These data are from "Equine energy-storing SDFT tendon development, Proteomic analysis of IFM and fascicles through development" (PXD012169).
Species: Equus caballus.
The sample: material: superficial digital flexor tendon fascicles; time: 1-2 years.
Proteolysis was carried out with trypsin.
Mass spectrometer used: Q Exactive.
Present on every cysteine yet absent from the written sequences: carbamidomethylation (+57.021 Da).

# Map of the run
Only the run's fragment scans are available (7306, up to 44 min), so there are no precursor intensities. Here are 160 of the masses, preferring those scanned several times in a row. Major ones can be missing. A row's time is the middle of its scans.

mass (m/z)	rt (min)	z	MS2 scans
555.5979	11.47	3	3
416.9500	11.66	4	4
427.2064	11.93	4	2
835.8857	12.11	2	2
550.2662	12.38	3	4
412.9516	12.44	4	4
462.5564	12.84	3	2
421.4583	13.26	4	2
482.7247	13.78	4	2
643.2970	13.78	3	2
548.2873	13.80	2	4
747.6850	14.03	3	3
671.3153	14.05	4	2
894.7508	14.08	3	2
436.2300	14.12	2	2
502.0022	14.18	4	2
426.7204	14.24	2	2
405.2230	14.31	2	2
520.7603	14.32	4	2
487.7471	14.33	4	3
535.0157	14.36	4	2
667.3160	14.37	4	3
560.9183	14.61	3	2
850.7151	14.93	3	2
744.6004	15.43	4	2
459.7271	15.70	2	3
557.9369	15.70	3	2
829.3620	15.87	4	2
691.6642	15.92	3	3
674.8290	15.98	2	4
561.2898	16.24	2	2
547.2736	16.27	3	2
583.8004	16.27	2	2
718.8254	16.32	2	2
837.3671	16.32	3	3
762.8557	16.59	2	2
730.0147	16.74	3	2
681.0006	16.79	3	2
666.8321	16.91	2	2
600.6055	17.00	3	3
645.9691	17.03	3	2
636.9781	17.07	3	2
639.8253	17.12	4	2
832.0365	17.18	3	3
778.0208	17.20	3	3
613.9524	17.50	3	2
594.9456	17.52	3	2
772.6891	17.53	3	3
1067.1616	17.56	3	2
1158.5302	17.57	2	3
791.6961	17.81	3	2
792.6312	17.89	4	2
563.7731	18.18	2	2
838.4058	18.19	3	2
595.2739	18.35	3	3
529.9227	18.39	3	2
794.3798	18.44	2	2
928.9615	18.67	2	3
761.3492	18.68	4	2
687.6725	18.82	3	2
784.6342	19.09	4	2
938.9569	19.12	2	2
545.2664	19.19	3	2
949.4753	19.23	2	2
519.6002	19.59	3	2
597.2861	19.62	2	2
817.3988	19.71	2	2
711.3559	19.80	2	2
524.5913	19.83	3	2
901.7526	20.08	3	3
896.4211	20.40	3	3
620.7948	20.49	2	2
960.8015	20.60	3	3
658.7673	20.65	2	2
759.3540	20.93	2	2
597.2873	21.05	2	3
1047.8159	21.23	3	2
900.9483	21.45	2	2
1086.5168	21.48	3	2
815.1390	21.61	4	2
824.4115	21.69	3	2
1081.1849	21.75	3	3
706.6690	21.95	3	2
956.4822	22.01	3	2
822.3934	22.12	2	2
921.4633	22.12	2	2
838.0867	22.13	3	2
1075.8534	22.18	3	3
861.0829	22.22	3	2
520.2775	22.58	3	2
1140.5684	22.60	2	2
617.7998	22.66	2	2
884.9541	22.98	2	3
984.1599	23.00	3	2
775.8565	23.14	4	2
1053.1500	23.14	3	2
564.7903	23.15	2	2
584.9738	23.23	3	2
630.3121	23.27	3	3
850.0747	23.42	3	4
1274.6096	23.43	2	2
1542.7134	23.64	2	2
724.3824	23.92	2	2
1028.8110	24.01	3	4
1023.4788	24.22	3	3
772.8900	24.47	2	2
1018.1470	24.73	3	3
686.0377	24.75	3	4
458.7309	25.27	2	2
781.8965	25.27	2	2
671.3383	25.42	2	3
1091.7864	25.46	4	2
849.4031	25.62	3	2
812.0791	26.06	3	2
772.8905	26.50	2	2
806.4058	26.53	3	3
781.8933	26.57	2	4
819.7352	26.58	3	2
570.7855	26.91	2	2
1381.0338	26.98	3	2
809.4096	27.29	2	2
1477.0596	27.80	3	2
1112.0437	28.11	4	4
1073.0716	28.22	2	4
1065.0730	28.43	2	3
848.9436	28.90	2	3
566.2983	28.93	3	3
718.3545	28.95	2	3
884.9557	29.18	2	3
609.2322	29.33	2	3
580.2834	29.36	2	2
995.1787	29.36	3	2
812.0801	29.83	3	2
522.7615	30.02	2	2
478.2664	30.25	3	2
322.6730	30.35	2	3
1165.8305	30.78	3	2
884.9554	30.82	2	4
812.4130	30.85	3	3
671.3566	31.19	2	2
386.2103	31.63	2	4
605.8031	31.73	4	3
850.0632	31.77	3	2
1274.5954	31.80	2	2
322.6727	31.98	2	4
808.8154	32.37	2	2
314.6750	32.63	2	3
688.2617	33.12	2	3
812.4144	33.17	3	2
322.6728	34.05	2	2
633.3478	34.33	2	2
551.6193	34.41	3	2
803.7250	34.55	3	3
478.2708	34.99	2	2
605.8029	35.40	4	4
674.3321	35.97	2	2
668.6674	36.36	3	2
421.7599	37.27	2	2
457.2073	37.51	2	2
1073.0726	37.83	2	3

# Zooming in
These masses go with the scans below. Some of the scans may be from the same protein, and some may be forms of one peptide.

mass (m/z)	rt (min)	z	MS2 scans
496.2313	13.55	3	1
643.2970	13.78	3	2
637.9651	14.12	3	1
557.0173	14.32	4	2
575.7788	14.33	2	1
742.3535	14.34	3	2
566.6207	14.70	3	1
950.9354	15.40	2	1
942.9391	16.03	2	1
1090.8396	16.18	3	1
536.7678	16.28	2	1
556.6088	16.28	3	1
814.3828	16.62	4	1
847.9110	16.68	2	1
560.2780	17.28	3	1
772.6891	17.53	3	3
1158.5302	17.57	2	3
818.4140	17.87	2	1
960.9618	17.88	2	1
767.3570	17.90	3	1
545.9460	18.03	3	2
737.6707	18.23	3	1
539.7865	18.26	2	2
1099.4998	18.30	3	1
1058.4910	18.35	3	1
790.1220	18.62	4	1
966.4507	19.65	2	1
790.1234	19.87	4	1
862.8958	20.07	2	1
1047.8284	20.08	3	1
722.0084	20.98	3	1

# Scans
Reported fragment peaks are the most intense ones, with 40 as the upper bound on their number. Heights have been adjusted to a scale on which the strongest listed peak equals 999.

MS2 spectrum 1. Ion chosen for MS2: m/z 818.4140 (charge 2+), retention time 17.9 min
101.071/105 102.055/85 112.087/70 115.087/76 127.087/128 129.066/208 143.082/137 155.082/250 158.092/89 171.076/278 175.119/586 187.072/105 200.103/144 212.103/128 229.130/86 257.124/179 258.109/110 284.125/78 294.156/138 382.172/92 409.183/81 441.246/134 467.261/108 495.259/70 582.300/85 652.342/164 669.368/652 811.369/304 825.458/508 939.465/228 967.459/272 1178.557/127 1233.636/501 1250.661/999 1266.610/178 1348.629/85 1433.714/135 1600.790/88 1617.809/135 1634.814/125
Best candidate: GAAGEPGRDGVPGGP[Oxidation]GIR (confidence 70%) or another sequence or form (confidence 30%)
Fragment ions:
1250.661 y13
669.368 y7
175.119 y1
825.458 y9
1233.636 y13-17
811.369 b9
171.076 internal-GP[Oxidation]
967.459 b11
155.082 internal-PG
939.465 a11
129.066 b2
257.124 b4
652.342 y7-17
200.103 b3
143.082 internal-AA
441.246 y4-17
212.103 internal-PGG
127.087 internal-PG-28
1178.557 b14
258.109 internal-AGE
101.071 a2
187.072 internal-GE
382.172 internal-PGGP[Oxidation]G
158.092 y1-17
229.130 a4
582.300 internal-PGRDGV
1348.629 b16
102.055 immonium E
284.125 internal-GEP
115.087 internal-AA-28
112.087 immonium R-17
495.259 internal-PGGP[Oxidation]GI

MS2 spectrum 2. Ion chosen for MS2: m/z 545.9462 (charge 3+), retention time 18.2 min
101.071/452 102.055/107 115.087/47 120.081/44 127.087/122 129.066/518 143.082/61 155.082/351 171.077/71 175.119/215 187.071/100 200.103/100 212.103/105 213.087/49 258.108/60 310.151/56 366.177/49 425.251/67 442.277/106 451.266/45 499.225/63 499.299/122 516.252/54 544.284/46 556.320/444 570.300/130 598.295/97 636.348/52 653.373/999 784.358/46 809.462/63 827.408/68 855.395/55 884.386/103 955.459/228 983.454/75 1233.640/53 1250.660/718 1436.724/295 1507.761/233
Best candidate: GAAGEP[Oxidation]GRDGVPGGPGIR (confidence 70%) or another sequence or form (confidence 30%)
Fragment ions:
653.373 y7
1250.660 y13
129.066 b2
101.071 a2
556.320 y6
155.082 internal-PG
1436.724 y15
1507.761 y16
955.459 a11
175.119 y1
127.087 internal-PG-28
499.299 y5
102.055 immonium E
442.277 y4
212.103 internal-PGG
884.386 b10
187.071 internal-GE
200.103 b3
598.295 internal-P[Oxidation]GRDGV
983.454 b11
171.077 internal-P[Oxidation]G
425.251 y4-17
809.462 y9
499.225 internal-P[Oxidation]GRDG
143.082 internal-AA
258.108 internal-AGE
1233.640 y13-17
636.348 y7-17
366.177 internal-PGGPG
115.087 internal-AA-28

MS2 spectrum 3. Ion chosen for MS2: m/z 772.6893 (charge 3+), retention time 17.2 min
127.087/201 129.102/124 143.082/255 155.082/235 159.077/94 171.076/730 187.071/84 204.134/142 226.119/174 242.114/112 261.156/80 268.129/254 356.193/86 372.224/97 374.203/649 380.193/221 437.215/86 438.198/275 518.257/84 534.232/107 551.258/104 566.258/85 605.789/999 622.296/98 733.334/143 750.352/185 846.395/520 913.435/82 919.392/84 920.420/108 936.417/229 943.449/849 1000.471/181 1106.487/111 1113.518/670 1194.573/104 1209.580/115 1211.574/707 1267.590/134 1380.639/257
Best candidate: GEPGPQGNAGAP[Oxidation]GPP[Oxidation]GPP[Oxidation]GASGSP[Oxidation]GGK (confidence 75%) or another sequence or form (confidence 25%)
Fragment ions:
605.789 y14^2+
943.449 y11
171.076 internal-P[Oxidation]G
1113.518 y13
374.203 y4
846.395 y10
438.198 b5
1380.639 y16
143.082 internal-P[Oxidation]G-28
268.129 internal-P[Oxidation]GP
155.082 internal-PG
936.417 b11
380.193 internal-PGPQ
127.087 internal-PG-28
1000.471 y12
226.119 internal-PQ
204.134 y2
1267.590 y15
129.102 y1-18
242.114 internal-GAP[Oxidation]
1106.487 b13
551.258 internal-PGPQGN
159.077 a2
437.215 internal-PGPQG
356.193 y4-18
566.258 b6
518.257 y6
187.071 b2
919.392 b11-17
261.156 y3

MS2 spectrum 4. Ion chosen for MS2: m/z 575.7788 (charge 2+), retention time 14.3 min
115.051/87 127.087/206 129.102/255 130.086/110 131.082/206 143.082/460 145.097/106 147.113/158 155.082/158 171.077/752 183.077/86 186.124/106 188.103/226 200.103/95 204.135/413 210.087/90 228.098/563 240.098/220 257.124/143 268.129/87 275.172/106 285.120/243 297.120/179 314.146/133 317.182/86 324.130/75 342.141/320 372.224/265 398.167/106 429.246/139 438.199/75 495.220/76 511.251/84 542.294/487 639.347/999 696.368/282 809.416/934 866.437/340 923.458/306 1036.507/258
Best candidate: GGP[Oxidation]GGP[Oxidation]GPP[Oxidation]GPAGK (confidence 90%)
Fragment ions:
639.347 y7
809.416 y9
171.077 internal-GP[Oxidation]
228.098 b3
542.294 y6
143.082 internal-GP[Oxidation]-28
204.135 y2
866.437 y10
342.141 b5
923.458 y11
696.368 y8
372.224 y4
1036.507 y12
129.102 y1-18
285.120 b4
127.087 internal-GP-28
155.082 internal-GP
147.113 y1
257.124 a4
429.246 y5
314.146 a5
130.086 y1-17
398.167 internal-P[Oxidation]GGP[Oxidation]G
186.124 y2-18
275.172 y3
200.103 a3
210.087 b3-18
115.051 b2
268.129 internal-P[Oxidation]GP
495.220 internal-P[Oxidation]GGP[Oxidation]GP
324.130 b5-18
438.199 internal-P[Oxidation]GPP[Oxidation]G

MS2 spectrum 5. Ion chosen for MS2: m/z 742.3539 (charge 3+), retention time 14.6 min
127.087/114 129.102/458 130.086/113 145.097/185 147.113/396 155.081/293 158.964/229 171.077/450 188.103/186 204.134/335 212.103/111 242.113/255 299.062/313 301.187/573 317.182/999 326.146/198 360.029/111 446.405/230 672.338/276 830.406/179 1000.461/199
Best candidate: unassigned

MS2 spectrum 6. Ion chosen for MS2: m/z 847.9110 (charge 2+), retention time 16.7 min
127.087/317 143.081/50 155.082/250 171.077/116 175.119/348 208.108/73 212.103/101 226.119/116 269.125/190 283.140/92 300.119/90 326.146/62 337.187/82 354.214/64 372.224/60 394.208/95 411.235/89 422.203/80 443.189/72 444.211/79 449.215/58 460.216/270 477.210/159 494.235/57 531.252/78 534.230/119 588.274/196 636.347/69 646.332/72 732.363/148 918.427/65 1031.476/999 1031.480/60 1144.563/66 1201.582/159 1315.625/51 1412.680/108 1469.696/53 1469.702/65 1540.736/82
Best candidate: not identified

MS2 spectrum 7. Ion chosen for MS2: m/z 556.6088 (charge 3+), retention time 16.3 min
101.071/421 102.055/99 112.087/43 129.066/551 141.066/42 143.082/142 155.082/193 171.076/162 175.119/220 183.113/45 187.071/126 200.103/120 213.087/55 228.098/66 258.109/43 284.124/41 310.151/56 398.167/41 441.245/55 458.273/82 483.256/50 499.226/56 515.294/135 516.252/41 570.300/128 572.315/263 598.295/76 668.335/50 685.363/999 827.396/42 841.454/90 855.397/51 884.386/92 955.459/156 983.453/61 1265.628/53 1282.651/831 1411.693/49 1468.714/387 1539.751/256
Best candidate: GAAGEP[Oxidation]GRDGVP[Oxidation]GGP[Oxidation]GIR (confidence 70%) or another sequence or form (confidence 30%)
Fragment ions:
685.363 y7
1282.651 y13
129.066 b2
101.071 a2
1468.714 y15
572.315 y6
1539.751 y16
175.119 y1
171.076 internal-P[Oxidation]G
955.459 a11
143.082 internal-AA
515.294 y5
187.071 internal-GE
200.103 b3
102.055 immonium E
884.386 b10
841.454 y9
458.273 y4
598.295 internal-P[Oxidation]GRDGV
228.098 internal-P[Oxidation]GG
983.453 b11
499.226 internal-P[Oxidation]GRDG
441.245 y4-17
1265.628 y13-17
668.335 y7-17
1411.693 y14
112.087 immonium R-17
258.109 internal-AGE
398.167 internal-P[Oxidation]GGP[Oxidation]G

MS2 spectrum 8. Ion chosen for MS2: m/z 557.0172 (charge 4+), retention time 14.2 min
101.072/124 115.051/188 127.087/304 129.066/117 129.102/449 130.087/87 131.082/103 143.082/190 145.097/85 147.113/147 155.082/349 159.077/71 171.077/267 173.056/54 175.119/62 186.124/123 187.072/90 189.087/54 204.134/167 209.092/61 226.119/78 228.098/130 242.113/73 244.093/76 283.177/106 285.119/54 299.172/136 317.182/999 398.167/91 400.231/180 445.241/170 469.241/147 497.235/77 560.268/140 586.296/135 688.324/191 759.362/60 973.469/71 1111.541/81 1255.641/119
Best candidate: GGP[Oxidation]GGP[Oxidation]GVKGDKGEPGSAGADGAP[Oxidation]GK (confidence 20%) or GGP[Oxidation]GGPGVKGDKGEP[Oxidation]GSAGADGAP[Oxidation]GK (confidence 20%) or another sequence or form (confidence 60%)
Same sequence; the site is what is uncertain.
Fragment ions (top candidate):
317.182 y3
129.102 y1-18
688.324 y8
115.051 b2
445.241 y5
204.134 y2
147.113 y1
560.268 y6
299.172 y3-18
228.098 b3
186.124 y2-18
398.167 internal-P[Oxidation]GGP[Oxidation]G
130.087 y1-17
497.235 internal-P[Oxidation]GGP[Oxidation]GV
244.093 internal-GAD
242.113 internal-PGS
759.362 y9
285.119 b4

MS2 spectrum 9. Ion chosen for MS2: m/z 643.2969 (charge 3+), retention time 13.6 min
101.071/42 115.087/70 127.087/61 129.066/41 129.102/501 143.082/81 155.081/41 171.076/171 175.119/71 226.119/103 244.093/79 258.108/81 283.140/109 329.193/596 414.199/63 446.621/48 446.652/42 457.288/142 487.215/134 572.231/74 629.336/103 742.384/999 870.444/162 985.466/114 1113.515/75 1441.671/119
Best candidate: GDKGEP[Oxidation]GSAGADGAP[Oxidation]GKDGPR (confidence 35%) or another sequence or form (confidence 65%)
Fragment ions:
742.384 y7
329.193 y3
171.076 b4-17^2+
870.444 y9
487.215 b5
1441.671 y16
985.466 y10
283.140 b3-18
629.336 y6
258.108 internal-P[Oxidation]GS
244.093 internal-GAD
175.119 y1
414.199 internal-P[Oxidation]GKD
127.087 internal-GP-28
101.071 internal-AG-28
155.081 internal-GP
129.066 internal-AG

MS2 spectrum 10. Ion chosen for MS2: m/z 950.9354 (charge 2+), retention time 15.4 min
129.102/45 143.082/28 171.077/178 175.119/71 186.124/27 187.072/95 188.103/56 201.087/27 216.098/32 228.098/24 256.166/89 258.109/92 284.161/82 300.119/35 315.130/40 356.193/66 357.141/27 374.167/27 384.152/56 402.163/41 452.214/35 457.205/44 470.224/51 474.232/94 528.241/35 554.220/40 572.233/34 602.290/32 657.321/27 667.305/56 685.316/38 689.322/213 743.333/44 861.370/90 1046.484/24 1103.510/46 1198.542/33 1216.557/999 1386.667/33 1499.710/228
Best candidate: GEAGSP[Oxidation]GIP[Oxidation]GGKGDSGAP[Oxidation]GER (confidence 75%) or another sequence or form (confidence 25%)
Fragment ions:
1216.557 y13
1499.710 y16
689.322 y7
171.077 internal-P[Oxidation]G
187.072 b2
474.232 y4
258.109 b3
861.370 y9
284.161 internal-P[Oxidation]GI
175.119 y1
356.193 internal-P[Oxidation]GGK
667.305 b8-18
384.152 b5-18
1103.510 y12
457.205 y4-17
402.163 b5
315.130 b4
554.220 b7-18
685.316 b8
300.119 internal-P[Oxidation]GE
528.241 y5-17
572.233 b7
1386.667 y15
1198.542 y13-18
216.098 internal-AGS
602.290 y6
143.082 internal-P[Oxidation]G-28
657.321 a8
374.167 a5
201.087 internal-EA
186.124 internal-GK
1046.484 y11
228.098 internal-P[Oxidation]GG

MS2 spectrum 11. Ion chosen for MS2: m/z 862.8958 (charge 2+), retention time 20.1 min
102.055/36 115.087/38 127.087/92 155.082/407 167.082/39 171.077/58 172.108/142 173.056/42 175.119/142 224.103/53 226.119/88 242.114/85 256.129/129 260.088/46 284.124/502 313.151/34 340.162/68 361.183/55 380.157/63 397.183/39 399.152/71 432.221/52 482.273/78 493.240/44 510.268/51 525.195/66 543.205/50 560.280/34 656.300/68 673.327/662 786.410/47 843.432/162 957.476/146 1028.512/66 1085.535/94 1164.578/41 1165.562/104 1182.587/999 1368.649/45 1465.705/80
Best candidate: DGSPGEPGANGLP[Oxidation]GAAGER (confidence 90%)
Fragment ions:
1182.587 y13
673.327 y7
284.124 internal-PGE
155.082 internal-PG
843.432 y9
957.476 y10
175.119 y1
1165.562 y13-17
1085.535 y12
127.087 internal-PG-28
226.119 internal-PGA
242.114 internal-GSP
1465.705 y16
340.162 internal-PGAN
656.300 y7-17
1028.512 y11
525.195 b6-18
171.077 internal-P[Oxidation]G
361.183 y3
224.103 internal-GSP-18
432.221 y4
510.268 internal-PGANGL
543.205 b6
786.410 y8
260.088 b3
1368.649 y15
173.056 b2
1164.578 y13-18
397.183 internal-PGANG
102.055 immonium E
313.151 internal-P[Oxidation]GAA
560.280 y6

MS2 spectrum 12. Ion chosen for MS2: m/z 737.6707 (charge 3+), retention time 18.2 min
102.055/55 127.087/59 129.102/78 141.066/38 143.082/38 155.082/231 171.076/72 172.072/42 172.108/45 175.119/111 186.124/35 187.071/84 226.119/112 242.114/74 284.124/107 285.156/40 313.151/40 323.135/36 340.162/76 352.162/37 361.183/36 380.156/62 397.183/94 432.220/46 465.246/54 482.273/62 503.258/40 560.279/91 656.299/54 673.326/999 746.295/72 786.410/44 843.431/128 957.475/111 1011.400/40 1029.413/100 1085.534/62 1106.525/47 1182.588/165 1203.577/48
Against scan 11, this peptide measures about 486.21 Da heavier. The peaks in common include that scan's y4, y6, y7, y8, y9, y10, y12 and y13. Moved by the same mass: that scan's b3 to 746.295 (b8 here), b6 to 1029.413 (b11 here).
Best candidate: GEDGKDGSPGEPGANGLP[Oxidation]GAAGER (confidence 90%)
Fragment ions:
673.326 y7
155.082 internal-PG
1182.588 y13
843.431 y9
226.119 internal-PGA
957.475 y10
175.119 y1
284.124 internal-PGE
1029.413 b11
397.183 internal-PGANG
560.279 y6
187.071 b2
340.162 internal-PGAN
242.114 internal-GSP
171.076 internal-P[Oxidation]G
746.295 b8
1085.534 y12
127.087 internal-PG-28
102.055 immonium E
656.299 y7-17
432.220 y4
786.410 y8
172.072 internal-NG
313.151 internal-P[Oxidation]GAA
285.156 internal-NGL
503.258 y5
1011.400 b11-18
143.082 internal-AA
361.183 y3
186.124 internal-GK

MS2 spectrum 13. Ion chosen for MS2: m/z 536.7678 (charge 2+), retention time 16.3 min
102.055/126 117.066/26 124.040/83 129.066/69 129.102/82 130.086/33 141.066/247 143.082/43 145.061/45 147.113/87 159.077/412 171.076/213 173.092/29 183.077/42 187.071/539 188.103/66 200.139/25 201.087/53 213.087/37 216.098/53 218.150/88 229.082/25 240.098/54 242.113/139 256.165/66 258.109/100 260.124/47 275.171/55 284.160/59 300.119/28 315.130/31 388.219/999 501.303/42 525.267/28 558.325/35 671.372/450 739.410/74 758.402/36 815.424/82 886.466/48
Best candidate: GEAGSP[Oxidation]GIP[Oxidation]GAK (confidence 90%)
Fragment ions:
388.219 y4
187.071 b2
671.372 y7
159.077 a2
171.076 internal-P[Oxidation]G
242.113 internal-P[Oxidation]GA
102.055 immonium E
258.109 b3
218.150 y2
147.113 y1
129.102 y1-18
815.424 y9
129.066 internal-AG
284.160 internal-P[Oxidation]GI
275.171 y3
240.098 b3-18
216.098 internal-AGS
201.087 internal-EA
886.466 y10
145.061 internal-GS
143.082 internal-P[Oxidation]G-28
183.077 internal-EA-18
501.303 y5
758.402 y8
558.325 y6
130.086 y1-17
315.130 b4
173.092 internal-EA-28
525.267 internal-P[Oxidation]GIP[Oxidation]GA
117.066 internal-GS-28
200.139 y2-18

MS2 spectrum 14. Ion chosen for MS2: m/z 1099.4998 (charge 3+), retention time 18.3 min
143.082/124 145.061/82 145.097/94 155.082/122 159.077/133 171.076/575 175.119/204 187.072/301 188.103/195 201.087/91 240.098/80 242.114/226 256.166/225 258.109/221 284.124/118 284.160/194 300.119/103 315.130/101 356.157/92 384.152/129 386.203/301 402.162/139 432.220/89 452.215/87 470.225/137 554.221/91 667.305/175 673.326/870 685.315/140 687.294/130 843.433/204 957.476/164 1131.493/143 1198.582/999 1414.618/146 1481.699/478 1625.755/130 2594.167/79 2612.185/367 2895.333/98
Best candidate: GEAGSP[Oxidation]GIP[Oxidation]GAKGEDGKDGSP[Oxidation]GEP[Oxidation]GANGLP[Oxidation]GAAGER (confidence 40%) or another sequence or form (confidence 60%)
Fragment ions:
1198.582 y13
673.326 y7
171.076 internal-P[Oxidation]G
2612.185 y28
386.203 internal-AKGE
187.072 b2
242.114 internal-P[Oxidation]GA
258.109 b3
175.119 y1
843.433 y9
284.160 internal-P[Oxidation]GI
667.305 b8-18
957.476 y10
685.315 b8
402.162 b5
159.077 a2
384.152 b5-18
143.082 internal-AA
300.119 internal-P[Oxidation]GE
315.130 b4
2895.333 y31
356.157 internal-P[Oxidation]GAN
554.221 b7-18
201.087 internal-EA
432.220 y4
145.061 internal-GS
240.098 b3-18
2594.167 y28-18

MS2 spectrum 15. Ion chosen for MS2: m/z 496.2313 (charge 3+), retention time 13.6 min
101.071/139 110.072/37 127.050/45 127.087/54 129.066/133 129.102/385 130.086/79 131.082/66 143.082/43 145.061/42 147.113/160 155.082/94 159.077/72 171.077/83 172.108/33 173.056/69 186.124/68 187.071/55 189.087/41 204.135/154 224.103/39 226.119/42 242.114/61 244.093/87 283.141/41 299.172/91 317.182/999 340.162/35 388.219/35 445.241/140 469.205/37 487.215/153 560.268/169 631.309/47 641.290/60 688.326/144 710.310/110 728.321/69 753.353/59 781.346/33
Best candidate: GDKGEPGSAGADGAP[Oxidation]GK (confidence 90%)
Fragment ions:
317.182 y3
129.102 y1-18
560.268 y6
147.113 y1
204.135 y2
487.215 b5
688.326 y8
445.241 y5
101.071 internal-AG-28
129.066 internal-AG
710.310 b8-18
155.082 internal-PG
299.172 y3-18
244.093 internal-GAD
171.077 b4-17^2+
130.086 y1-17
159.077 internal-SA
173.056 b2
728.321 b8
186.124 y2-18
131.082 internal-SA-28
242.114 internal-PGS
641.290 b7
187.071 internal-GE
127.087 internal-PG-28
631.309 y7
145.061 a2
283.141 b3-18
224.103 internal-PGS-18
469.205 b5-18
340.162 b4-18
388.219 y4
781.346 b9-18

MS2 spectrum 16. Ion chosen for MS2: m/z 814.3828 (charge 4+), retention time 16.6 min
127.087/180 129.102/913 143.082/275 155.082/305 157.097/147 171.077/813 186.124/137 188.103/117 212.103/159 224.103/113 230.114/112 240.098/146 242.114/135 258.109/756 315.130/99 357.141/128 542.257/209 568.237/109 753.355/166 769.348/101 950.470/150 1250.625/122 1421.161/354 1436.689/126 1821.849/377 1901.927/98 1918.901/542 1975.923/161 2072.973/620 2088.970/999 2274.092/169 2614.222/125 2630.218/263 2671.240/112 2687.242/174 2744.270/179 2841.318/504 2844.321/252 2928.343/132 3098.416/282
Best candidate: GVP[Oxidation]GSPGGPGSDGKP[Oxidation]GPP[Oxidation]GSQGESGRP[Oxidation]GPP[Oxidation]GPSGPR (confidence 30%) or another sequence or form (confidence 70%)
Fragment ions:
2088.970 y22
129.102 a2
171.077 internal-P[Oxidation]G
258.109 internal-P[Oxidation]GS
1918.901 y20
2841.318 y31
1821.849 y19
1421.161 y31^2+
155.082 internal-PG
3098.416 y34
143.082 internal-P[Oxidation]G-28
2630.218 y28
542.257 internal-PGSDGK
127.087 internal-PG-28
2744.270 y30
2687.242 y29
2274.092 y24
1975.923 y21
212.103 internal-PGG
950.470 y10
157.097 b2
240.098 internal-P[Oxidation]GS-18
186.124 internal-GK
242.114 internal-GSP
2928.343 y32
357.141 internal-PGSD
1436.689 y15
1250.625 y13
224.103 internal-GSP-18
315.130 internal-QGE

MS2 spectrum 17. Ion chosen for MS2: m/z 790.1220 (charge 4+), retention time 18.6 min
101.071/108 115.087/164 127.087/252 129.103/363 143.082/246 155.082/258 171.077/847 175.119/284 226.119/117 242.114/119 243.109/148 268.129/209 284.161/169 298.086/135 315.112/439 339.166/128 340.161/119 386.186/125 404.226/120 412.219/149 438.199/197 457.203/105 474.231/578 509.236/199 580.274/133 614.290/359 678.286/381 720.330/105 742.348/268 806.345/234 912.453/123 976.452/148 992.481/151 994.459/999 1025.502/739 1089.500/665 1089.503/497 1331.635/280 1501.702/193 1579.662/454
Best candidate: GGAGPP[Oxidation]GPEGGKGPAGAP[Oxidation]GPP[Oxidation]GAAGTP[Oxidation]GLQGM[Oxidation]P[Oxidation]GER (confidence 35%) or another sequence or form (confidence 65%)
Fragment ions:
1025.502 y10-64
1089.500 y10
474.231 y4
678.286 y6
614.290 y6-64
175.119 y1
1331.635 b17
742.348 b19-18^2+
806.345 y7
268.129 internal-GPP[Oxidation]
509.236 b13-18^2+
438.199 internal-P[Oxidation]GPP[Oxidation]G
1501.702 b19
284.161 internal-P[Oxidation]GL
412.219 internal-P[Oxidation]GLQ
976.452 y9
243.109 b4
339.166 internal-AGPP[Oxidation]
912.453 y9-64
340.161 b5
242.114 internal-GAP[Oxidation]
226.119 internal-AGP
101.071 immonium Q
457.203 y4-17

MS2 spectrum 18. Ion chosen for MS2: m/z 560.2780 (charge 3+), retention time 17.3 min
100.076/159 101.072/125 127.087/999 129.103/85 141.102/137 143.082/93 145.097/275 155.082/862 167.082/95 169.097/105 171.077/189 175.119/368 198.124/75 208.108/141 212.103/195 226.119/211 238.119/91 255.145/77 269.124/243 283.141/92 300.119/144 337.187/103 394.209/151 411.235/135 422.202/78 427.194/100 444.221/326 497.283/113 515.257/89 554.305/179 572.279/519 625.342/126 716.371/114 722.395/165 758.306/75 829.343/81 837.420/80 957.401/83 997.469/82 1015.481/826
Best candidate: unassigned

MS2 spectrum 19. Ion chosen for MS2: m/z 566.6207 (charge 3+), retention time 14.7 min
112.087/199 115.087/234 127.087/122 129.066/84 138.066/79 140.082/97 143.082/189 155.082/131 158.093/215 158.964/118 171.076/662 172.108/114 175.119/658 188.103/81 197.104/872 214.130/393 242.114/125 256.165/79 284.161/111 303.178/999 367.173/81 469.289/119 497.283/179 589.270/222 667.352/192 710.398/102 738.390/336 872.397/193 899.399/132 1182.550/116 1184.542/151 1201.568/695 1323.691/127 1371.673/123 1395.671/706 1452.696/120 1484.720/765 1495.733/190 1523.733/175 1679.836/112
Best candidate: GRP[Oxidation]GLP[Oxidation]GAAGSRGNDGAR (confidence 75%) or another sequence or form (confidence 25%)
Fragment ions:
303.178 y3
197.104 b2-17
1484.720 y16
1395.671 b15
1201.568 y13
171.076 internal-P[Oxidation]G
175.119 y1
214.130 b2
738.390 b8
115.087 internal-AA-28
589.270 y6
158.093 y1-17
112.087 immonium R-17
872.397 y9-17
667.352 b7
1495.733 a17
143.082 internal-AA
497.283 b5
1523.733 b17
1184.542 y13-17
242.114 internal-P[Oxidation]GA
1371.673 y15
1452.696 b16
469.289 a5
284.161 internal-P[Oxidation]GL
710.398 a8
129.066 internal-GA
367.173 b4-17

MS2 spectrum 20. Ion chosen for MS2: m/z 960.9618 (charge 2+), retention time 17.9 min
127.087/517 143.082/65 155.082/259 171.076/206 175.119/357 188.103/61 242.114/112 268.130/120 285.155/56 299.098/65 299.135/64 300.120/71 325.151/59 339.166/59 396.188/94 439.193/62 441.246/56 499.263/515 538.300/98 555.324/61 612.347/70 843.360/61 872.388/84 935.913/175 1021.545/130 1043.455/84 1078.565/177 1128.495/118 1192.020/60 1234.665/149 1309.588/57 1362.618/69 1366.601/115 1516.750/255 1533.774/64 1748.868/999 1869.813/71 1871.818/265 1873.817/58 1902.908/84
Best candidate: GDSGAP[Oxidation]GERGPP[Oxidation]GAAGPP[Oxidation]GLR (confidence 35%) or another sequence or form (confidence 65%)
Fragment ions:
1748.868 y19
127.087 internal-GP-28
175.119 y1
155.082 internal-GP
1516.750 y16-17
171.076 internal-P[Oxidation]G
1078.565 y12
1234.665 y13
1021.545 y11
268.130 internal-GPP[Oxidation]
1366.601 b16
242.114 internal-GAP[Oxidation]
538.300 y5-17
300.120 internal-P[Oxidation]GE
612.347 y6
299.098 b4-18
143.082 internal-AA
299.135 internal-GAP[Oxidation]G
1533.774 y16
843.360 b9
555.324 y5
325.151 internal-GPP[Oxidation]G
339.166 internal-PP[Oxidation]GA
1309.588 b15
441.246 y4-17

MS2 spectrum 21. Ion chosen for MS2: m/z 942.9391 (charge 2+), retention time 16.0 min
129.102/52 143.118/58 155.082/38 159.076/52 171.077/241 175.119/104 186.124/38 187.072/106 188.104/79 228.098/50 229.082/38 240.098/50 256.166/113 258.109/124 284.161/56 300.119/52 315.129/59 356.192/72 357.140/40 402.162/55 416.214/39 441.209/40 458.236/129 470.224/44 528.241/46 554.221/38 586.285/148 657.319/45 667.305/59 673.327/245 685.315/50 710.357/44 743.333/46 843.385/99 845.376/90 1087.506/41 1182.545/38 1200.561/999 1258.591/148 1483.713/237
Best candidate: GEAGSP[Oxidation]GIP[Oxidation]GGKGDSGAPGER (confidence 75%) or another sequence or form (confidence 25%)
Fragment ions:
1200.561 y13
673.327 y7
171.077 internal-P[Oxidation]G
1483.713 y16
458.236 y4
258.109 b3
187.072 b2
175.119 y1
845.376 y9
356.192 internal-P[Oxidation]GGK
667.305 b8-18
315.129 b4
284.161 internal-P[Oxidation]GI
402.162 b5
159.076 a2
228.098 internal-P[Oxidation]GG
240.098 b3-18
685.315 b8
528.241 internal-P[Oxidation]GGKGD
657.319 a8
1087.506 y12
441.209 y4-17
155.082 internal-PG
1182.545 y13-18
186.124 internal-GK
554.221 b7-18

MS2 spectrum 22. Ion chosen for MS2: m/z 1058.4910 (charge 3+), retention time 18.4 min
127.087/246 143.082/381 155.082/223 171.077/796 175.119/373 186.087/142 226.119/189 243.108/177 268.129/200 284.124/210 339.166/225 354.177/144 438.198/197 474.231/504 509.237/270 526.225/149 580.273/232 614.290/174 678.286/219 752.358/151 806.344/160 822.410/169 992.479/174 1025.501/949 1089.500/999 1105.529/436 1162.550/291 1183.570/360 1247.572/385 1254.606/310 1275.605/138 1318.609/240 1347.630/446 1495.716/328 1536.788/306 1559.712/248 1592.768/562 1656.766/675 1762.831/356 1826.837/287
Best candidate: GGAGP[Oxidation]P[Oxidation]GPEGGKGPAGAP[Oxidation]GPP[Oxidation]GAAGTP[Oxidation]GLQGM[Oxidation]P[Oxidation]GER (confidence 25%) or GGAGPP[Oxidation]GPEGGKGP[Oxidation]AGAP[Oxidation]GPP[Oxidation]GAAGTP[Oxidation]GLQGM[Oxidation]P[Oxidation]GER (confidence 10%) or another sequence or form (confidence 65%)
Same sequence; the site is what is uncertain.
Fragment ions (top candidate):
1089.500 y10
1025.501 y10-64
1656.766 y17
1592.768 y17-64
474.231 y4
1347.630 b17
1247.572 y12
175.119 y1
1183.570 y12-64
1762.831 y19-64
1495.716 y16-64
1254.606 y13-64
1826.837 y19
509.237 internal-P[Oxidation]GPP[Oxidation]GA
1559.712 y16
1318.609 y13
339.166 internal-AP[Oxidation]GP
678.286 y6
284.124 internal-GP[Oxidation]P[Oxidation]
268.129 internal-P[Oxidation]GP
438.198 internal-P[Oxidation]GPP[Oxidation]G
226.119 internal-GPA
243.108 b4
614.290 y6-64
806.344 y7
526.225 b7
186.087 b3

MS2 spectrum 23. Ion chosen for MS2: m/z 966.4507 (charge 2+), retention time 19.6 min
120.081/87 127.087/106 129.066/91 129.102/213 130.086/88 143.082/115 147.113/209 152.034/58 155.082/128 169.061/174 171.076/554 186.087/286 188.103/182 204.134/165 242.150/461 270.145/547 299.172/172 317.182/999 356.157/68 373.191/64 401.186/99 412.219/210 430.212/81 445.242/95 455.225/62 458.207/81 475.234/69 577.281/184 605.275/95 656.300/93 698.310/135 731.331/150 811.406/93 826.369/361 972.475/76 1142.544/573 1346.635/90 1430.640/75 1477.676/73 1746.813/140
Best candidate: GQP[Oxidation]GVMGFP[Oxidation]GP[Oxidation]KGNDGAP[Oxidation]GK (confidence 75%) or another sequence or form (confidence 25%)
Fragment ions:
317.182 y3
1142.544 y12
171.076 internal-P[Oxidation]G
270.145 internal-P[Oxidation]GV
242.150 internal-P[Oxidation]K
186.087 b2
129.102 y1-18
412.219 internal-P[Oxidation]GP[Oxidation]K
147.113 y1
169.061 b2-17
299.172 y3-18
204.134 y2
731.331 y8
1746.813 y18
143.082 internal-P[Oxidation]G-28
401.186 internal-P[Oxidation]GVM
605.275 internal-P[Oxidation]GVMGF
445.242 y5
656.300 y7-18
129.066 internal-GA
1346.635 y14
130.086 y1-17
120.081 immonium F
458.207 internal-P[Oxidation]GVMG
972.475 y10
1477.676 y15
356.157 b4
455.225 b5

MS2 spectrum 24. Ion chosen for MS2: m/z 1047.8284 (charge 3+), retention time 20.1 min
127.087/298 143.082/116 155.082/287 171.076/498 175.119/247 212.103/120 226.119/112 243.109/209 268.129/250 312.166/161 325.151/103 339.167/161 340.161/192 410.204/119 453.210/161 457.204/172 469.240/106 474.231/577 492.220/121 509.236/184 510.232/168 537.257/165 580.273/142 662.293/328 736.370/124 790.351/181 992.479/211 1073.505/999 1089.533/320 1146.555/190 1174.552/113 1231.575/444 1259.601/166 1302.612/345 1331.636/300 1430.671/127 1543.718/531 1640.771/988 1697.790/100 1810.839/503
Best candidate: GGAGPP[Oxidation]GPEGGKGPAGAP[Oxidation]GPP[Oxidation]GAAGTP[Oxidation]GLQGMP[Oxidation]GER (confidence 70%) or another sequence or form (confidence 30%)
Fragment ions:
1073.505 y10
1640.771 y17
474.231 y4
1543.718 y16
1810.839 y19
171.076 internal-P[Oxidation]G
1231.575 y12
1302.612 y13
662.293 y6
1331.636 b17
127.087 internal-GP-28
155.082 internal-GP
268.129 internal-GPP[Oxidation]
175.119 y1
243.109 b4
340.161 b5
1146.555 y25^2+
509.236 b13-18^2+
790.351 y7
457.204 y4-17
510.232 b7
537.257 y10^2+
312.166 a5
339.167 internal-AGPP[Oxidation]
453.210 b6
1430.671 y15
492.220 b7-18
410.204 internal-PAGAP[Oxidation]
143.082 internal-AA
1174.552 y11
226.119 internal-AGP
469.240 internal-PEGGK
325.151 internal-GPP[Oxidation]G
1697.790 y18

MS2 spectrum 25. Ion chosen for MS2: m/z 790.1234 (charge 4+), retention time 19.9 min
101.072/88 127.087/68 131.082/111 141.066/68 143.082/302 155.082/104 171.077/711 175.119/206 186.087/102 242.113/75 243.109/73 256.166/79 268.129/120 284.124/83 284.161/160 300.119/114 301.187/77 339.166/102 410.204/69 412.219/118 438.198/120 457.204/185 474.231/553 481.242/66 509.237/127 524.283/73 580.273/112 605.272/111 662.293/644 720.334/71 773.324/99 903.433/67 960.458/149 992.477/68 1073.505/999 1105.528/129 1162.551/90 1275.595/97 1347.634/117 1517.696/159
Best candidate: GGAGP[Oxidation]P[Oxidation]GPEGGKGPAGAP[Oxidation]GPP[Oxidation]GAAGTP[Oxidation]GLQGMP[Oxidation]GER (confidence 30%) or another sequence or form (confidence 70%)
Fragment ions:
1073.505 y10
171.077 internal-GP[Oxidation]
662.293 y6
474.231 y4
143.082 internal-AA
175.119 y1
457.204 y4-17
284.161 internal-P[Oxidation]GL
1517.696 b19
960.458 y9
509.237 internal-P[Oxidation]GPP[Oxidation]GA
438.198 internal-P[Oxidation]GPP[Oxidation]G
268.129 internal-P[Oxidation]GP
412.219 internal-P[Oxidation]GLQ
1347.634 b17
300.119 internal-P[Oxidation]GE
605.272 y5
155.082 internal-GP
339.166 internal-AP[Oxidation]GP
186.087 b3
773.324 y7-17
101.072 immonium Q
284.124 internal-GP[Oxidation]P[Oxidation]
242.113 internal-AGP[Oxidation]
243.109 b4
410.204 internal-PAGAP[Oxidation]
127.087 internal-GP-28
903.433 y8

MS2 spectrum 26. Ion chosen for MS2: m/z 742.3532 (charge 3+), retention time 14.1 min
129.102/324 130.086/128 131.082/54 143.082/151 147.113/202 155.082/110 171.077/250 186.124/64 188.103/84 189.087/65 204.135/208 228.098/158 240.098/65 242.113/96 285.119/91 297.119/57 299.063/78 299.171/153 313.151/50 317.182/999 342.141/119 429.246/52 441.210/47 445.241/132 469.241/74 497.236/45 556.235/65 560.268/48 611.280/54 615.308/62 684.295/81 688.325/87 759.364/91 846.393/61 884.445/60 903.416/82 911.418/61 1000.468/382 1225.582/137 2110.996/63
Compared with scan 15, this peptide measures about 738.37 Da heavier. The peaks in common include that scan's y1, y2, y3, y5, y6 and y8. Moved by the same mass: that scan's b2 to 911.418 (b11 here), b5 to 1225.582 (b14 here).
Best candidate: GGP[Oxidation]GGP[Oxidation]GVKGDKGEPGSAGADGAP[Oxidation]GK (confidence 70%) or another sequence or form (confidence 30%)
Fragment ions:
317.182 y3
1000.468 y12
129.102 y1-18
171.077 internal-GP[Oxidation]
204.135 y2
147.113 y1
228.098 b3
299.171 y3-18
143.082 internal-GP[Oxidation]-28
1225.582 b14
445.241 y5
130.086 y1-17
342.141 b5
155.082 internal-PG
242.113 internal-PGS
759.364 y9
285.119 b4
688.325 y8
903.416 y11
186.124 y2-18
2110.996 y24
911.418 b11
846.393 y10
611.280 b8
429.246 internal-KGDK
313.151 internal-PGSA
560.268 y6
441.210 internal-PGSAGA
497.236 internal-P[Oxidation]GGP[Oxidation]GV

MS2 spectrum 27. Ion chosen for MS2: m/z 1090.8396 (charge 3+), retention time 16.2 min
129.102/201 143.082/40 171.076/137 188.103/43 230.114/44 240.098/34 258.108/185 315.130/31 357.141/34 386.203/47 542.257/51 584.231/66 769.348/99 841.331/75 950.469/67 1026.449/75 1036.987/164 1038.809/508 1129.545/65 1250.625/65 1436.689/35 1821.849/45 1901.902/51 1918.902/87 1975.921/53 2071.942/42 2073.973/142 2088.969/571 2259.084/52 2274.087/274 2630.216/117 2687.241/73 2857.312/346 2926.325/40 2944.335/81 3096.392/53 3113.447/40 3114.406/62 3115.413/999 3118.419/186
Best candidate: GVP[Oxidation]GSP[Oxidation]GGP[Oxidation]GSDGKPGPP[Oxidation]GSQGESGRP[Oxidation]GPPGPSGP[Oxidation]R (confidence 20%) or GVP[Oxidation]GSP[Oxidation]GGPGSDGKP[Oxidation]GPP[Oxidation]GSQGESGRP[Oxidation]GPP[Oxidation]GPSGPR (confidence 15%) or another sequence or form (confidence 65%)
Same sequence; the site is what is uncertain.
Fragment ions (top candidate):
1038.809 y34^3+
2857.312 y31
129.102 a2
258.108 internal-P[Oxidation]GS
1036.987 y22^2+
2630.216 y28
1918.902 y20
2944.335 y32
2687.241 y29
950.469 y10
1250.625 y13
1129.545 y24^2+
3114.406 y34
3096.392 b35
1975.921 y21
1821.849 y19
2926.325 b33
1436.689 y15
240.098 internal-P[Oxidation]GS-18
315.130 internal-QGE

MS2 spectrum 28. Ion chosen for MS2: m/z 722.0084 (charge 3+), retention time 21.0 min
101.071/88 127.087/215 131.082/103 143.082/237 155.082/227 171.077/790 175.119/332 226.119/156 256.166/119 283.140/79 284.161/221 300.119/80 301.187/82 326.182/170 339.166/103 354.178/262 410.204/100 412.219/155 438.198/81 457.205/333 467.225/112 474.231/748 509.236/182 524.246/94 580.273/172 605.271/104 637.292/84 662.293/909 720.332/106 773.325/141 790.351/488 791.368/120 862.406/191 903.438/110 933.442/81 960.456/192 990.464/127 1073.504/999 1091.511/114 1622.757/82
Best candidate: GPAGAP[Oxidation]GPP[Oxidation]GAAGTP[Oxidation]GLQGMP[Oxidation]GER (confidence 55%) or GPAGAP[Oxidation]GP[Oxidation]PGAAGTP[Oxidation]GLQGMP[Oxidation]GER (confidence 15%) or another sequence or form (confidence 30%)
Same sequence; the site is what is uncertain.
Fragment ions (top candidate):
1073.504 y10
662.293 y6
171.077 internal-P[Oxidation]G
474.231 y4
790.351 y7
457.205 y4-17
175.119 y1
354.178 b5
143.082 internal-AA
155.082 b2
284.161 internal-P[Oxidation]GL
127.087 a2
960.456 y9
862.406 b11
509.236 internal-P[Oxidation]GPP[Oxidation]GA
326.182 a5
226.119 b3
412.219 internal-P[Oxidation]GLQ
773.325 y7-17
990.464 b13
791.368 b10
1091.511 b14
467.225 b6
903.438 y8
605.271 y5
339.166 internal-AP[Oxidation]GP
410.204 internal-PAGAP[Oxidation]
524.246 b7
101.071 immonium Q
1622.757 y17-18
933.442 b12
438.198 internal-P[Oxidation]GPP[Oxidation]G
300.119 internal-P[Oxidation]GE
283.140 b4

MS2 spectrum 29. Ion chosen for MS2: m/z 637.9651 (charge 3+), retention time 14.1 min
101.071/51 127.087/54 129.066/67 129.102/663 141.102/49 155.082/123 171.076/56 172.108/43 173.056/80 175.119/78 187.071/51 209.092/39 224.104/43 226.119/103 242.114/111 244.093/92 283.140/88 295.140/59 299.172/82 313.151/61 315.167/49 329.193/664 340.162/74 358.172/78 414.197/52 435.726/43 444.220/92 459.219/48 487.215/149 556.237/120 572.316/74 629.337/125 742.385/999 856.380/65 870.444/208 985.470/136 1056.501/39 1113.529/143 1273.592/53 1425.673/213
Compared with scan 15, the neutral mass is about 425.20 Da heavier. Recurring here: scan 15's b2 and b5. Moved by the same mass: scan 15's y1 to 572.316 (y5 here), y2 to 629.337 (y6 here), y3 to 742.385 (y7 here), y5 to 870.444 (y9 here), y6 to 985.470 (y10 here).
Best candidate: GDKGEPGSAGADGAP[Oxidation]GKDGPR (confidence 90%)
Fragment ions:
742.385 y7
329.193 y3
1425.673 y16
870.444 y9
487.215 b5
1113.529 y12
985.470 y10
629.337 y6
155.082 internal-PG
242.114 internal-PGS
444.220 y4
244.093 internal-GAD
283.140 b3-18
299.172 internal-P[Oxidation]GK
173.056 b2
175.119 y1
358.172 b4
340.162 b4-18
572.316 y5
129.066 internal-AG
856.380 b10
313.151 internal-PGSA
171.076 b4-17^2+
127.087 internal-PG-28
414.197 internal-P[Oxidation]GKD
187.071 internal-GE
101.071 internal-AG-28
315.167 internal-KGE
459.219 a5
224.104 internal-PGS-18
435.726 y9^2+
1056.501 y11

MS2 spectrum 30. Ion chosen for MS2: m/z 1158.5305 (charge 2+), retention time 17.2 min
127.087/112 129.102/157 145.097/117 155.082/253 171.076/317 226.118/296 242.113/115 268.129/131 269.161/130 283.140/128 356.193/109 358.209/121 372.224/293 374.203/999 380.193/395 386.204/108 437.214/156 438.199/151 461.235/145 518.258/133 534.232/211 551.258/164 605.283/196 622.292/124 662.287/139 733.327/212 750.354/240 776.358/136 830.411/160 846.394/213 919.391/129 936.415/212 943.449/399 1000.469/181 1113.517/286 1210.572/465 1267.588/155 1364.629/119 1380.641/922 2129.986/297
Best candidate: GEPGPQGNAGAP[Oxidation]GPP[Oxidation]GPP[Oxidation]GASGSP[Oxidation]GGK (confidence 75%) or another sequence or form (confidence 25%)
Fragment ions:
374.203 y4
1380.641 y16
1210.572 y14
943.449 y11
380.193 internal-PGPQ
171.076 internal-P[Oxidation]G
2129.986 y25
226.118 internal-PQ
1113.517 y13
155.082 internal-PG
846.394 y10
936.415 b11
605.283 y7
1000.469 y12
551.258 internal-PGPQGN
129.102 y1-18
437.214 internal-PGPQG
1267.588 y15
438.199 b5
461.235 y5
518.258 y6
268.129 internal-P[Oxidation]GP
919.391 b11-17
283.140 internal-GPQ
242.113 internal-GAP[Oxidation]
127.087 internal-PG-28
356.193 y4-18

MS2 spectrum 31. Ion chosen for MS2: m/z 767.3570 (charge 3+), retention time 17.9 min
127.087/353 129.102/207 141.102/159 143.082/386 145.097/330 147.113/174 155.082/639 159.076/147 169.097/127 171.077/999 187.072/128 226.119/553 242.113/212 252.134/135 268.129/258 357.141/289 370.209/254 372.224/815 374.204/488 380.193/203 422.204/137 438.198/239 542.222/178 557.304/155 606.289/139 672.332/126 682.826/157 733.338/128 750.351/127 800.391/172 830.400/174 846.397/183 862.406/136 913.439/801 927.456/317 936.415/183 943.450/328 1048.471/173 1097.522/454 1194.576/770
Best candidate: GEPGPQGNAGAP[Oxidation]GPPGPP[Oxidation]GASGSP[Oxidation]GGK (confidence 20%) or GEPGPQGNAGAP[Oxidation]GPP[Oxidation]GPPGASGSP[Oxidation]GGK (confidence 20%) or another sequence or form (confidence 60%)
Same sequence; the site is what is uncertain.
Fragment ions (top candidate):
1194.576 y14
374.204 y4
1097.522 y13
943.450 y11
268.129 internal-P[Oxidation]GP
438.198 b5
242.113 internal-GAP[Oxidation]
129.102 y1-18
380.193 internal-PGPQ
846.397 y10
936.415 b11
147.113 y1
682.826 y16^2+
159.076 a2
422.204 internal-P[Oxidation]GPPG
252.134 internal-PGP
187.072 b2

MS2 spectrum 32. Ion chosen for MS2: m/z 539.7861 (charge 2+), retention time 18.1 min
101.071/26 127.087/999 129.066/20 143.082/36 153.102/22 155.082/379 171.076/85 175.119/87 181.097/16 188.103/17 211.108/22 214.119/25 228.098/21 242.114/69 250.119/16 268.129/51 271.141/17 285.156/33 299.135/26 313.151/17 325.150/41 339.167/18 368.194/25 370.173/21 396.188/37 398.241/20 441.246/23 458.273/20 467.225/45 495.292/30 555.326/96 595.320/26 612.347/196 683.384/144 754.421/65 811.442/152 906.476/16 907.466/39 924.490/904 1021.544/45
Best candidate: GPP[Oxidation]GAAGPP[Oxidation]GLR (confidence 75%) or another sequence or form (confidence 25%)
Fragment ions:
127.087 a2
924.490 y10
155.082 b2
612.347 y6
811.442 y9
683.384 y7
555.326 y5
175.119 y1
171.076 internal-P[Oxidation]G
242.114 internal-P[Oxidation]GA
754.421 y8
268.129 b3
467.225 b6
1021.544 y11
325.150 b4
907.466 y10-17
396.188 b5
143.082 internal-AA
595.320 y6-17
101.071 internal-GA-28
368.194 a5
441.246 y4-17
211.108 internal-PP[Oxidation]
370.173 internal-P[Oxidation]GAAG
129.066 internal-GA
458.273 y4
339.167 internal-PP[Oxidation]GA
313.151 internal-P[Oxidation]GAA
250.119 b3-18

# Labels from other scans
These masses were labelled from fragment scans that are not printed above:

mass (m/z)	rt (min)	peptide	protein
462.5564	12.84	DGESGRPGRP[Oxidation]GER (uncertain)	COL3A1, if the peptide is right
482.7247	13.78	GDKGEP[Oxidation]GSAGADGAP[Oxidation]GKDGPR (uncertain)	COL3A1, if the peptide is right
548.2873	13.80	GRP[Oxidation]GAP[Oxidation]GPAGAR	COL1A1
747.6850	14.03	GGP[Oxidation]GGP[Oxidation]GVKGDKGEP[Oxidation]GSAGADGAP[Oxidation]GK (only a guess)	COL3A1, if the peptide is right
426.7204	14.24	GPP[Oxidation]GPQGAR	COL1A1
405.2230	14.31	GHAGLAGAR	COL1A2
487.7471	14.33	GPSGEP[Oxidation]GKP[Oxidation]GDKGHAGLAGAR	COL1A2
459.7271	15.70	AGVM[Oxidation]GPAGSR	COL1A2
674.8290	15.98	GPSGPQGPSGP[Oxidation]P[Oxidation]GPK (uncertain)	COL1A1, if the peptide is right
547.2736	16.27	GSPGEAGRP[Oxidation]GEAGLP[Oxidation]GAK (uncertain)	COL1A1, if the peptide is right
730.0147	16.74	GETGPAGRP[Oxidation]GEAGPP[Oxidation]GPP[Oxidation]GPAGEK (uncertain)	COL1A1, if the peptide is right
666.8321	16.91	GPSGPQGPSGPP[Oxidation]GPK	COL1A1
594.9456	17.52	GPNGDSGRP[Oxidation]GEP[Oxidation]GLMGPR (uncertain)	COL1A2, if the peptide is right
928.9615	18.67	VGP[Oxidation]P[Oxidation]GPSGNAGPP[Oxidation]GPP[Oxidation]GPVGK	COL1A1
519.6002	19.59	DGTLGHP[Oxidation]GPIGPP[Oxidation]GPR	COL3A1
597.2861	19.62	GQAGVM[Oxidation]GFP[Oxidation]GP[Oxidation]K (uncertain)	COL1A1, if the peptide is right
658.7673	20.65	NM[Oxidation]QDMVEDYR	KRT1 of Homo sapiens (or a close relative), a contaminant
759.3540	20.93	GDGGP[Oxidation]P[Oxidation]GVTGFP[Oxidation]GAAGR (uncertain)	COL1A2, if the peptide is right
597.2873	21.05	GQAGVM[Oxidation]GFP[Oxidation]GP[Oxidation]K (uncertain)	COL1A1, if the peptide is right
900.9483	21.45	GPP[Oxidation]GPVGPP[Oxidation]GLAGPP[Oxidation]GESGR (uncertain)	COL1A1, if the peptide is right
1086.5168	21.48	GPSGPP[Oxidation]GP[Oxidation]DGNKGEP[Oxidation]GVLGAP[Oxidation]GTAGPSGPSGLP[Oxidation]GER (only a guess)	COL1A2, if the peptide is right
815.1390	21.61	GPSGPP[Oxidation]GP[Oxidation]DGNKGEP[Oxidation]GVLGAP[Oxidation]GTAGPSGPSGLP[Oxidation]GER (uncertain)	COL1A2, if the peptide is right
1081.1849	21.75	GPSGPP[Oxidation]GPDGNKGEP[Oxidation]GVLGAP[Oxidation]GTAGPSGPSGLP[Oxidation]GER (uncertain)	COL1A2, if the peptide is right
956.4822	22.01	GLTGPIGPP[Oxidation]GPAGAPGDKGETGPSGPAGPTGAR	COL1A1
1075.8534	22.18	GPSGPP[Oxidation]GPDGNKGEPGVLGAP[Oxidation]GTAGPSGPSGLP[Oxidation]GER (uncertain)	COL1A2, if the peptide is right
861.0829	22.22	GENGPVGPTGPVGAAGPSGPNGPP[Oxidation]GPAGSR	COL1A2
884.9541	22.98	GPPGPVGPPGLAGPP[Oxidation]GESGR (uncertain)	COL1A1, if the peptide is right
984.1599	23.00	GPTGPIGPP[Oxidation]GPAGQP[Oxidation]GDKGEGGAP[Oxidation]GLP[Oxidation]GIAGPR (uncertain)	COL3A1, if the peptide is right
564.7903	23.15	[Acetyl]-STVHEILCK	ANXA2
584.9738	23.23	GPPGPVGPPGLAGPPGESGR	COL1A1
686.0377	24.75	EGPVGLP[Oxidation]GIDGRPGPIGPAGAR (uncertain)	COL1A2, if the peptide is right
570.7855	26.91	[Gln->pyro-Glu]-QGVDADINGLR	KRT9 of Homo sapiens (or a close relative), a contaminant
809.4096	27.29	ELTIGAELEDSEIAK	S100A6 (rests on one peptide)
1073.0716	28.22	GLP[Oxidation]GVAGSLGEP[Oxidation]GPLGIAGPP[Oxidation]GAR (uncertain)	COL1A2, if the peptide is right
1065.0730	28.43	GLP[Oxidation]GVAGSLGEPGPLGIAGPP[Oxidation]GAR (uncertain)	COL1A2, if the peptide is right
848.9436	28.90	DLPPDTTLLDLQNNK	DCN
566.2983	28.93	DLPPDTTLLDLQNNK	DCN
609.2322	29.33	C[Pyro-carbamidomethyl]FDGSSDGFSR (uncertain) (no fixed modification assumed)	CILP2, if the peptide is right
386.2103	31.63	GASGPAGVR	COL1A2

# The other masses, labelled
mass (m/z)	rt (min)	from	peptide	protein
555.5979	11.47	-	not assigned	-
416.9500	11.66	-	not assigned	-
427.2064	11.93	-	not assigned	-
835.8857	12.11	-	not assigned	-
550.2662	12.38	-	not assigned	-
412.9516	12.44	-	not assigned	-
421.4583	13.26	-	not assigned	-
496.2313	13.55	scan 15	GDKGEPGSAGADGAP[Oxidation]GK	COL3A1
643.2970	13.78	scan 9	GDKGEP[Oxidation]GSAGADGAP[Oxidation]GKDGPR (only a guess)	COL3A1, if the peptide is right
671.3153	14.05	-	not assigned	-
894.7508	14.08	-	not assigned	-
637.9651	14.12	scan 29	GDKGEPGSAGADGAP[Oxidation]GKDGPR	COL3A1
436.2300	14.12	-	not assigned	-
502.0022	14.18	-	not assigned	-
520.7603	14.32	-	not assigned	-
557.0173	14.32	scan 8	GGP[Oxidation]GGP[Oxidation]GVKGDKGEPGSAGADGAP[Oxidation]GK (only a guess)	COL3A1, if the peptide is right
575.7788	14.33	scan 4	GGP[Oxidation]GGP[Oxidation]GPP[Oxidation]GPAGK	COL3A1
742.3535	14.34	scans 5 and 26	GGP[Oxidation]GGP[Oxidation]GVKGDKGEPGSAGADGAP[Oxidation]GK (uncertain)	COL3A1, if the peptide is right
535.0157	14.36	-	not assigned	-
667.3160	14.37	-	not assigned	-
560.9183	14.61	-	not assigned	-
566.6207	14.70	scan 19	GRP[Oxidation]GLP[Oxidation]GAAGSRGNDGAR (uncertain)	COL3A1, if the peptide is right
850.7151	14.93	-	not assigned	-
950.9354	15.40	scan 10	GEAGSP[Oxidation]GIP[Oxidation]GGKGDSGAP[Oxidation]GER (uncertain)	COL3A1, if the peptide is right
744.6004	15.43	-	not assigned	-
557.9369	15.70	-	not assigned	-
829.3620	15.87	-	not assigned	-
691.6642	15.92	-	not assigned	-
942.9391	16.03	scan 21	GEAGSP[Oxidation]GIP[Oxidation]GGKGDSGAPGER (uncertain)	COL3A1, if the peptide is right
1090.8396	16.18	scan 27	GVP[Oxidation]GSP[Oxidation]GGP[Oxidation]GSDGKPGPP[Oxidation]GSQGESGRP[Oxidation]GPPGPSGP[Oxidation]R (only a guess)	COL3A1, if the peptide is right
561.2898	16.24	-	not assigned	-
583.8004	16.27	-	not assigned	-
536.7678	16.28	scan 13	GEAGSP[Oxidation]GIP[Oxidation]GAK	COL3A1
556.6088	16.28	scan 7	GAAGEP[Oxidation]GRDGVP[Oxidation]GGP[Oxidation]GIR (uncertain)	COL3A1, if the peptide is right
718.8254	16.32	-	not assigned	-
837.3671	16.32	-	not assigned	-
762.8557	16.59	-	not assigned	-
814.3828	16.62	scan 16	GVP[Oxidation]GSPGGPGSDGKP[Oxidation]GPP[Oxidation]GSQGESGRP[Oxidation]GPP[Oxidation]GPSGPR (only a guess)	COL3A1, if the peptide is right
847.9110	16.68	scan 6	not assigned	-
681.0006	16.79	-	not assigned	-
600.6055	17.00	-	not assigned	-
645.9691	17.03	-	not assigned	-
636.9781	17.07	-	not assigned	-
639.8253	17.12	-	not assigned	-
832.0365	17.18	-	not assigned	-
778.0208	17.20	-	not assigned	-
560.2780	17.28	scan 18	not assigned	-
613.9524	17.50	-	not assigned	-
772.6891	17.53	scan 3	GEPGPQGNAGAP[Oxidation]GPP[Oxidation]GPP[Oxidation]GASGSP[Oxidation]GGK (uncertain)	COL3A1, if the peptide is right
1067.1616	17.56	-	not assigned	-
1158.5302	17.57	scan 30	GEPGPQGNAGAP[Oxidation]GPP[Oxidation]GPP[Oxidation]GASGSP[Oxidation]GGK (uncertain)	COL3A1, if the peptide is right
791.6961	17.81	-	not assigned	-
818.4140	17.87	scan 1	GAAGEPGRDGVPGGP[Oxidation]GIR (uncertain)	COL3A1, if the peptide is right
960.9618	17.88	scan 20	GDSGAP[Oxidation]GERGPP[Oxidation]GAAGPP[Oxidation]GLR (only a guess)	COL3A1, if the peptide is right
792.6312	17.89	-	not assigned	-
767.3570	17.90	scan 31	GEPGPQGNAGAP[Oxidation]GPPGPP[Oxidation]GASGSP[Oxidation]GGK (only a guess)	COL3A1, if the peptide is right
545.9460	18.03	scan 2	GAAGEP[Oxidation]GRDGVPGGPGIR (uncertain)	COL3A1, if the peptide is right
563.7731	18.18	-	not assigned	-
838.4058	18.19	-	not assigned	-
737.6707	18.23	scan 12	GEDGKDGSPGEPGANGLP[Oxidation]GAAGER	COL3A1
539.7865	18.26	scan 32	GPP[Oxidation]GAAGPP[Oxidation]GLR (uncertain)	COL3A1, if the peptide is right
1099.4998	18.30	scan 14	GEAGSP[Oxidation]GIP[Oxidation]GAKGEDGKDGSP[Oxidation]GEP[Oxidation]GANGLP[Oxidation]GAAGER (only a guess)	COL3A1, if the peptide is right
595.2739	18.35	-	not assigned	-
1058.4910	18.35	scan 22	GGAGP[Oxidation]P[Oxidation]GPEGGKGPAGAP[Oxidation]GPP[Oxidation]GAAGTP[Oxidation]GLQGM[Oxidation]P[Oxidation]GER (only a guess)	COL3A1, if the peptide is right
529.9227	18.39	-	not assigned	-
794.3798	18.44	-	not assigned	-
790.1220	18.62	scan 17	GGAGPP[Oxidation]GPEGGKGPAGAP[Oxidation]GPP[Oxidation]GAAGTP[Oxidation]GLQGM[Oxidation]P[Oxidation]GER (only a guess)	COL3A1, if the peptide is right
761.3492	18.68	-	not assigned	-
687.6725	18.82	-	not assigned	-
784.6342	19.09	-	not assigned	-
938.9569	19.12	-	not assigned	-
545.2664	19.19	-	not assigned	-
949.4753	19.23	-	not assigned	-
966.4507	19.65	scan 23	GQP[Oxidation]GVMGFP[Oxidation]GP[Oxidation]KGNDGAP[Oxidation]GK (uncertain)	COL3A1, if the peptide is right
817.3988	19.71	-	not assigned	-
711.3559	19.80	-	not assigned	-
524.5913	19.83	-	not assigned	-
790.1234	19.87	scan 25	GGAGP[Oxidation]P[Oxidation]GPEGGKGPAGAP[Oxidation]GPP[Oxidation]GAAGTP[Oxidation]GLQGMP[Oxidation]GER (only a guess)	COL3A1, if the peptide is right
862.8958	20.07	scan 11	DGSPGEPGANGLP[Oxidation]GAAGER	COL3A1
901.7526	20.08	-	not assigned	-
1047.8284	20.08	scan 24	GGAGPP[Oxidation]GPEGGKGPAGAP[Oxidation]GPP[Oxidation]GAAGTP[Oxidation]GLQGMP[Oxidation]GER (uncertain)	COL3A1, if the peptide is right
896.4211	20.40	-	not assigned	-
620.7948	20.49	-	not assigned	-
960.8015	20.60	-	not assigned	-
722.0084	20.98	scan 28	GPAGAP[Oxidation]GPP[Oxidation]GAAGTP[Oxidation]GLQGMP[Oxidation]GER (uncertain)	COL3A1, if the peptide is right
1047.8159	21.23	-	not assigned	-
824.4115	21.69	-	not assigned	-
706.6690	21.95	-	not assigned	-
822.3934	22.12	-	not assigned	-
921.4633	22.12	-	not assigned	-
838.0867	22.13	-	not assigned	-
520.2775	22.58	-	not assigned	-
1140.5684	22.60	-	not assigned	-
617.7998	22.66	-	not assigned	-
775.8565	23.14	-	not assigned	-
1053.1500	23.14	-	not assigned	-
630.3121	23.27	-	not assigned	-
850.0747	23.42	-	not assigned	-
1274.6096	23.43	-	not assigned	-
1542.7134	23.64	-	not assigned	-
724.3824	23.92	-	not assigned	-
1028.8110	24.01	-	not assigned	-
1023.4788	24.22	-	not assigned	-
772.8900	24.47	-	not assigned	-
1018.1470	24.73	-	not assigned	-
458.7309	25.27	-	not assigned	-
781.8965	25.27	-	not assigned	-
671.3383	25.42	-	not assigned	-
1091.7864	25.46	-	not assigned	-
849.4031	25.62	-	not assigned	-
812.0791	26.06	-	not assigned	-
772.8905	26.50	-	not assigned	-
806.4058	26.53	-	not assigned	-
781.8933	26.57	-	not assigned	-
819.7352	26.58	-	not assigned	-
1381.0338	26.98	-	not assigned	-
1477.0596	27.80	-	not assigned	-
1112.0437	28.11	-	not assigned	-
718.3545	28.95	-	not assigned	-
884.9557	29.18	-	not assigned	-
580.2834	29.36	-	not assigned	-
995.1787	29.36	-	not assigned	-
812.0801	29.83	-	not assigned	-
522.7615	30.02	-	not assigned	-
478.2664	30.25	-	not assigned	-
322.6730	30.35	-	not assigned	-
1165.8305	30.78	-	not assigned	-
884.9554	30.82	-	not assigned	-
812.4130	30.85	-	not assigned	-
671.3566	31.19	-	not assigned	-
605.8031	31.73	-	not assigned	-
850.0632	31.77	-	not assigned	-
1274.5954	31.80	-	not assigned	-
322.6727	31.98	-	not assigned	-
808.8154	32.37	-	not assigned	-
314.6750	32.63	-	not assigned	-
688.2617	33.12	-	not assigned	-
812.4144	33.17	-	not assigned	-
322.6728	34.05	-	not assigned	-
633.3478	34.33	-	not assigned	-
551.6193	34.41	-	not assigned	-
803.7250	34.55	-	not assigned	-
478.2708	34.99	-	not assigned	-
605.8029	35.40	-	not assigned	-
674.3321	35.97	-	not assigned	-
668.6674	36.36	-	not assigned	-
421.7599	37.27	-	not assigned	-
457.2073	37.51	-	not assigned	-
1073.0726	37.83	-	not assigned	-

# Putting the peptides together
- Scans 4, 11, 12, 13, 15 and 29: 6 peptides of Collagen type III alpha 1 chain (COL3A1, A0A9L0T3T3). These scans cover residues 447-482, 594-607 and 738-758 of its 1463 residues. Scans 1, 2, 3, 7, 8, 9, 10, 14, 16, 17, 19, 20, 21, 22, 23, 24, 25, 26, 27, 28, 30, 31 and 32 may belong here too.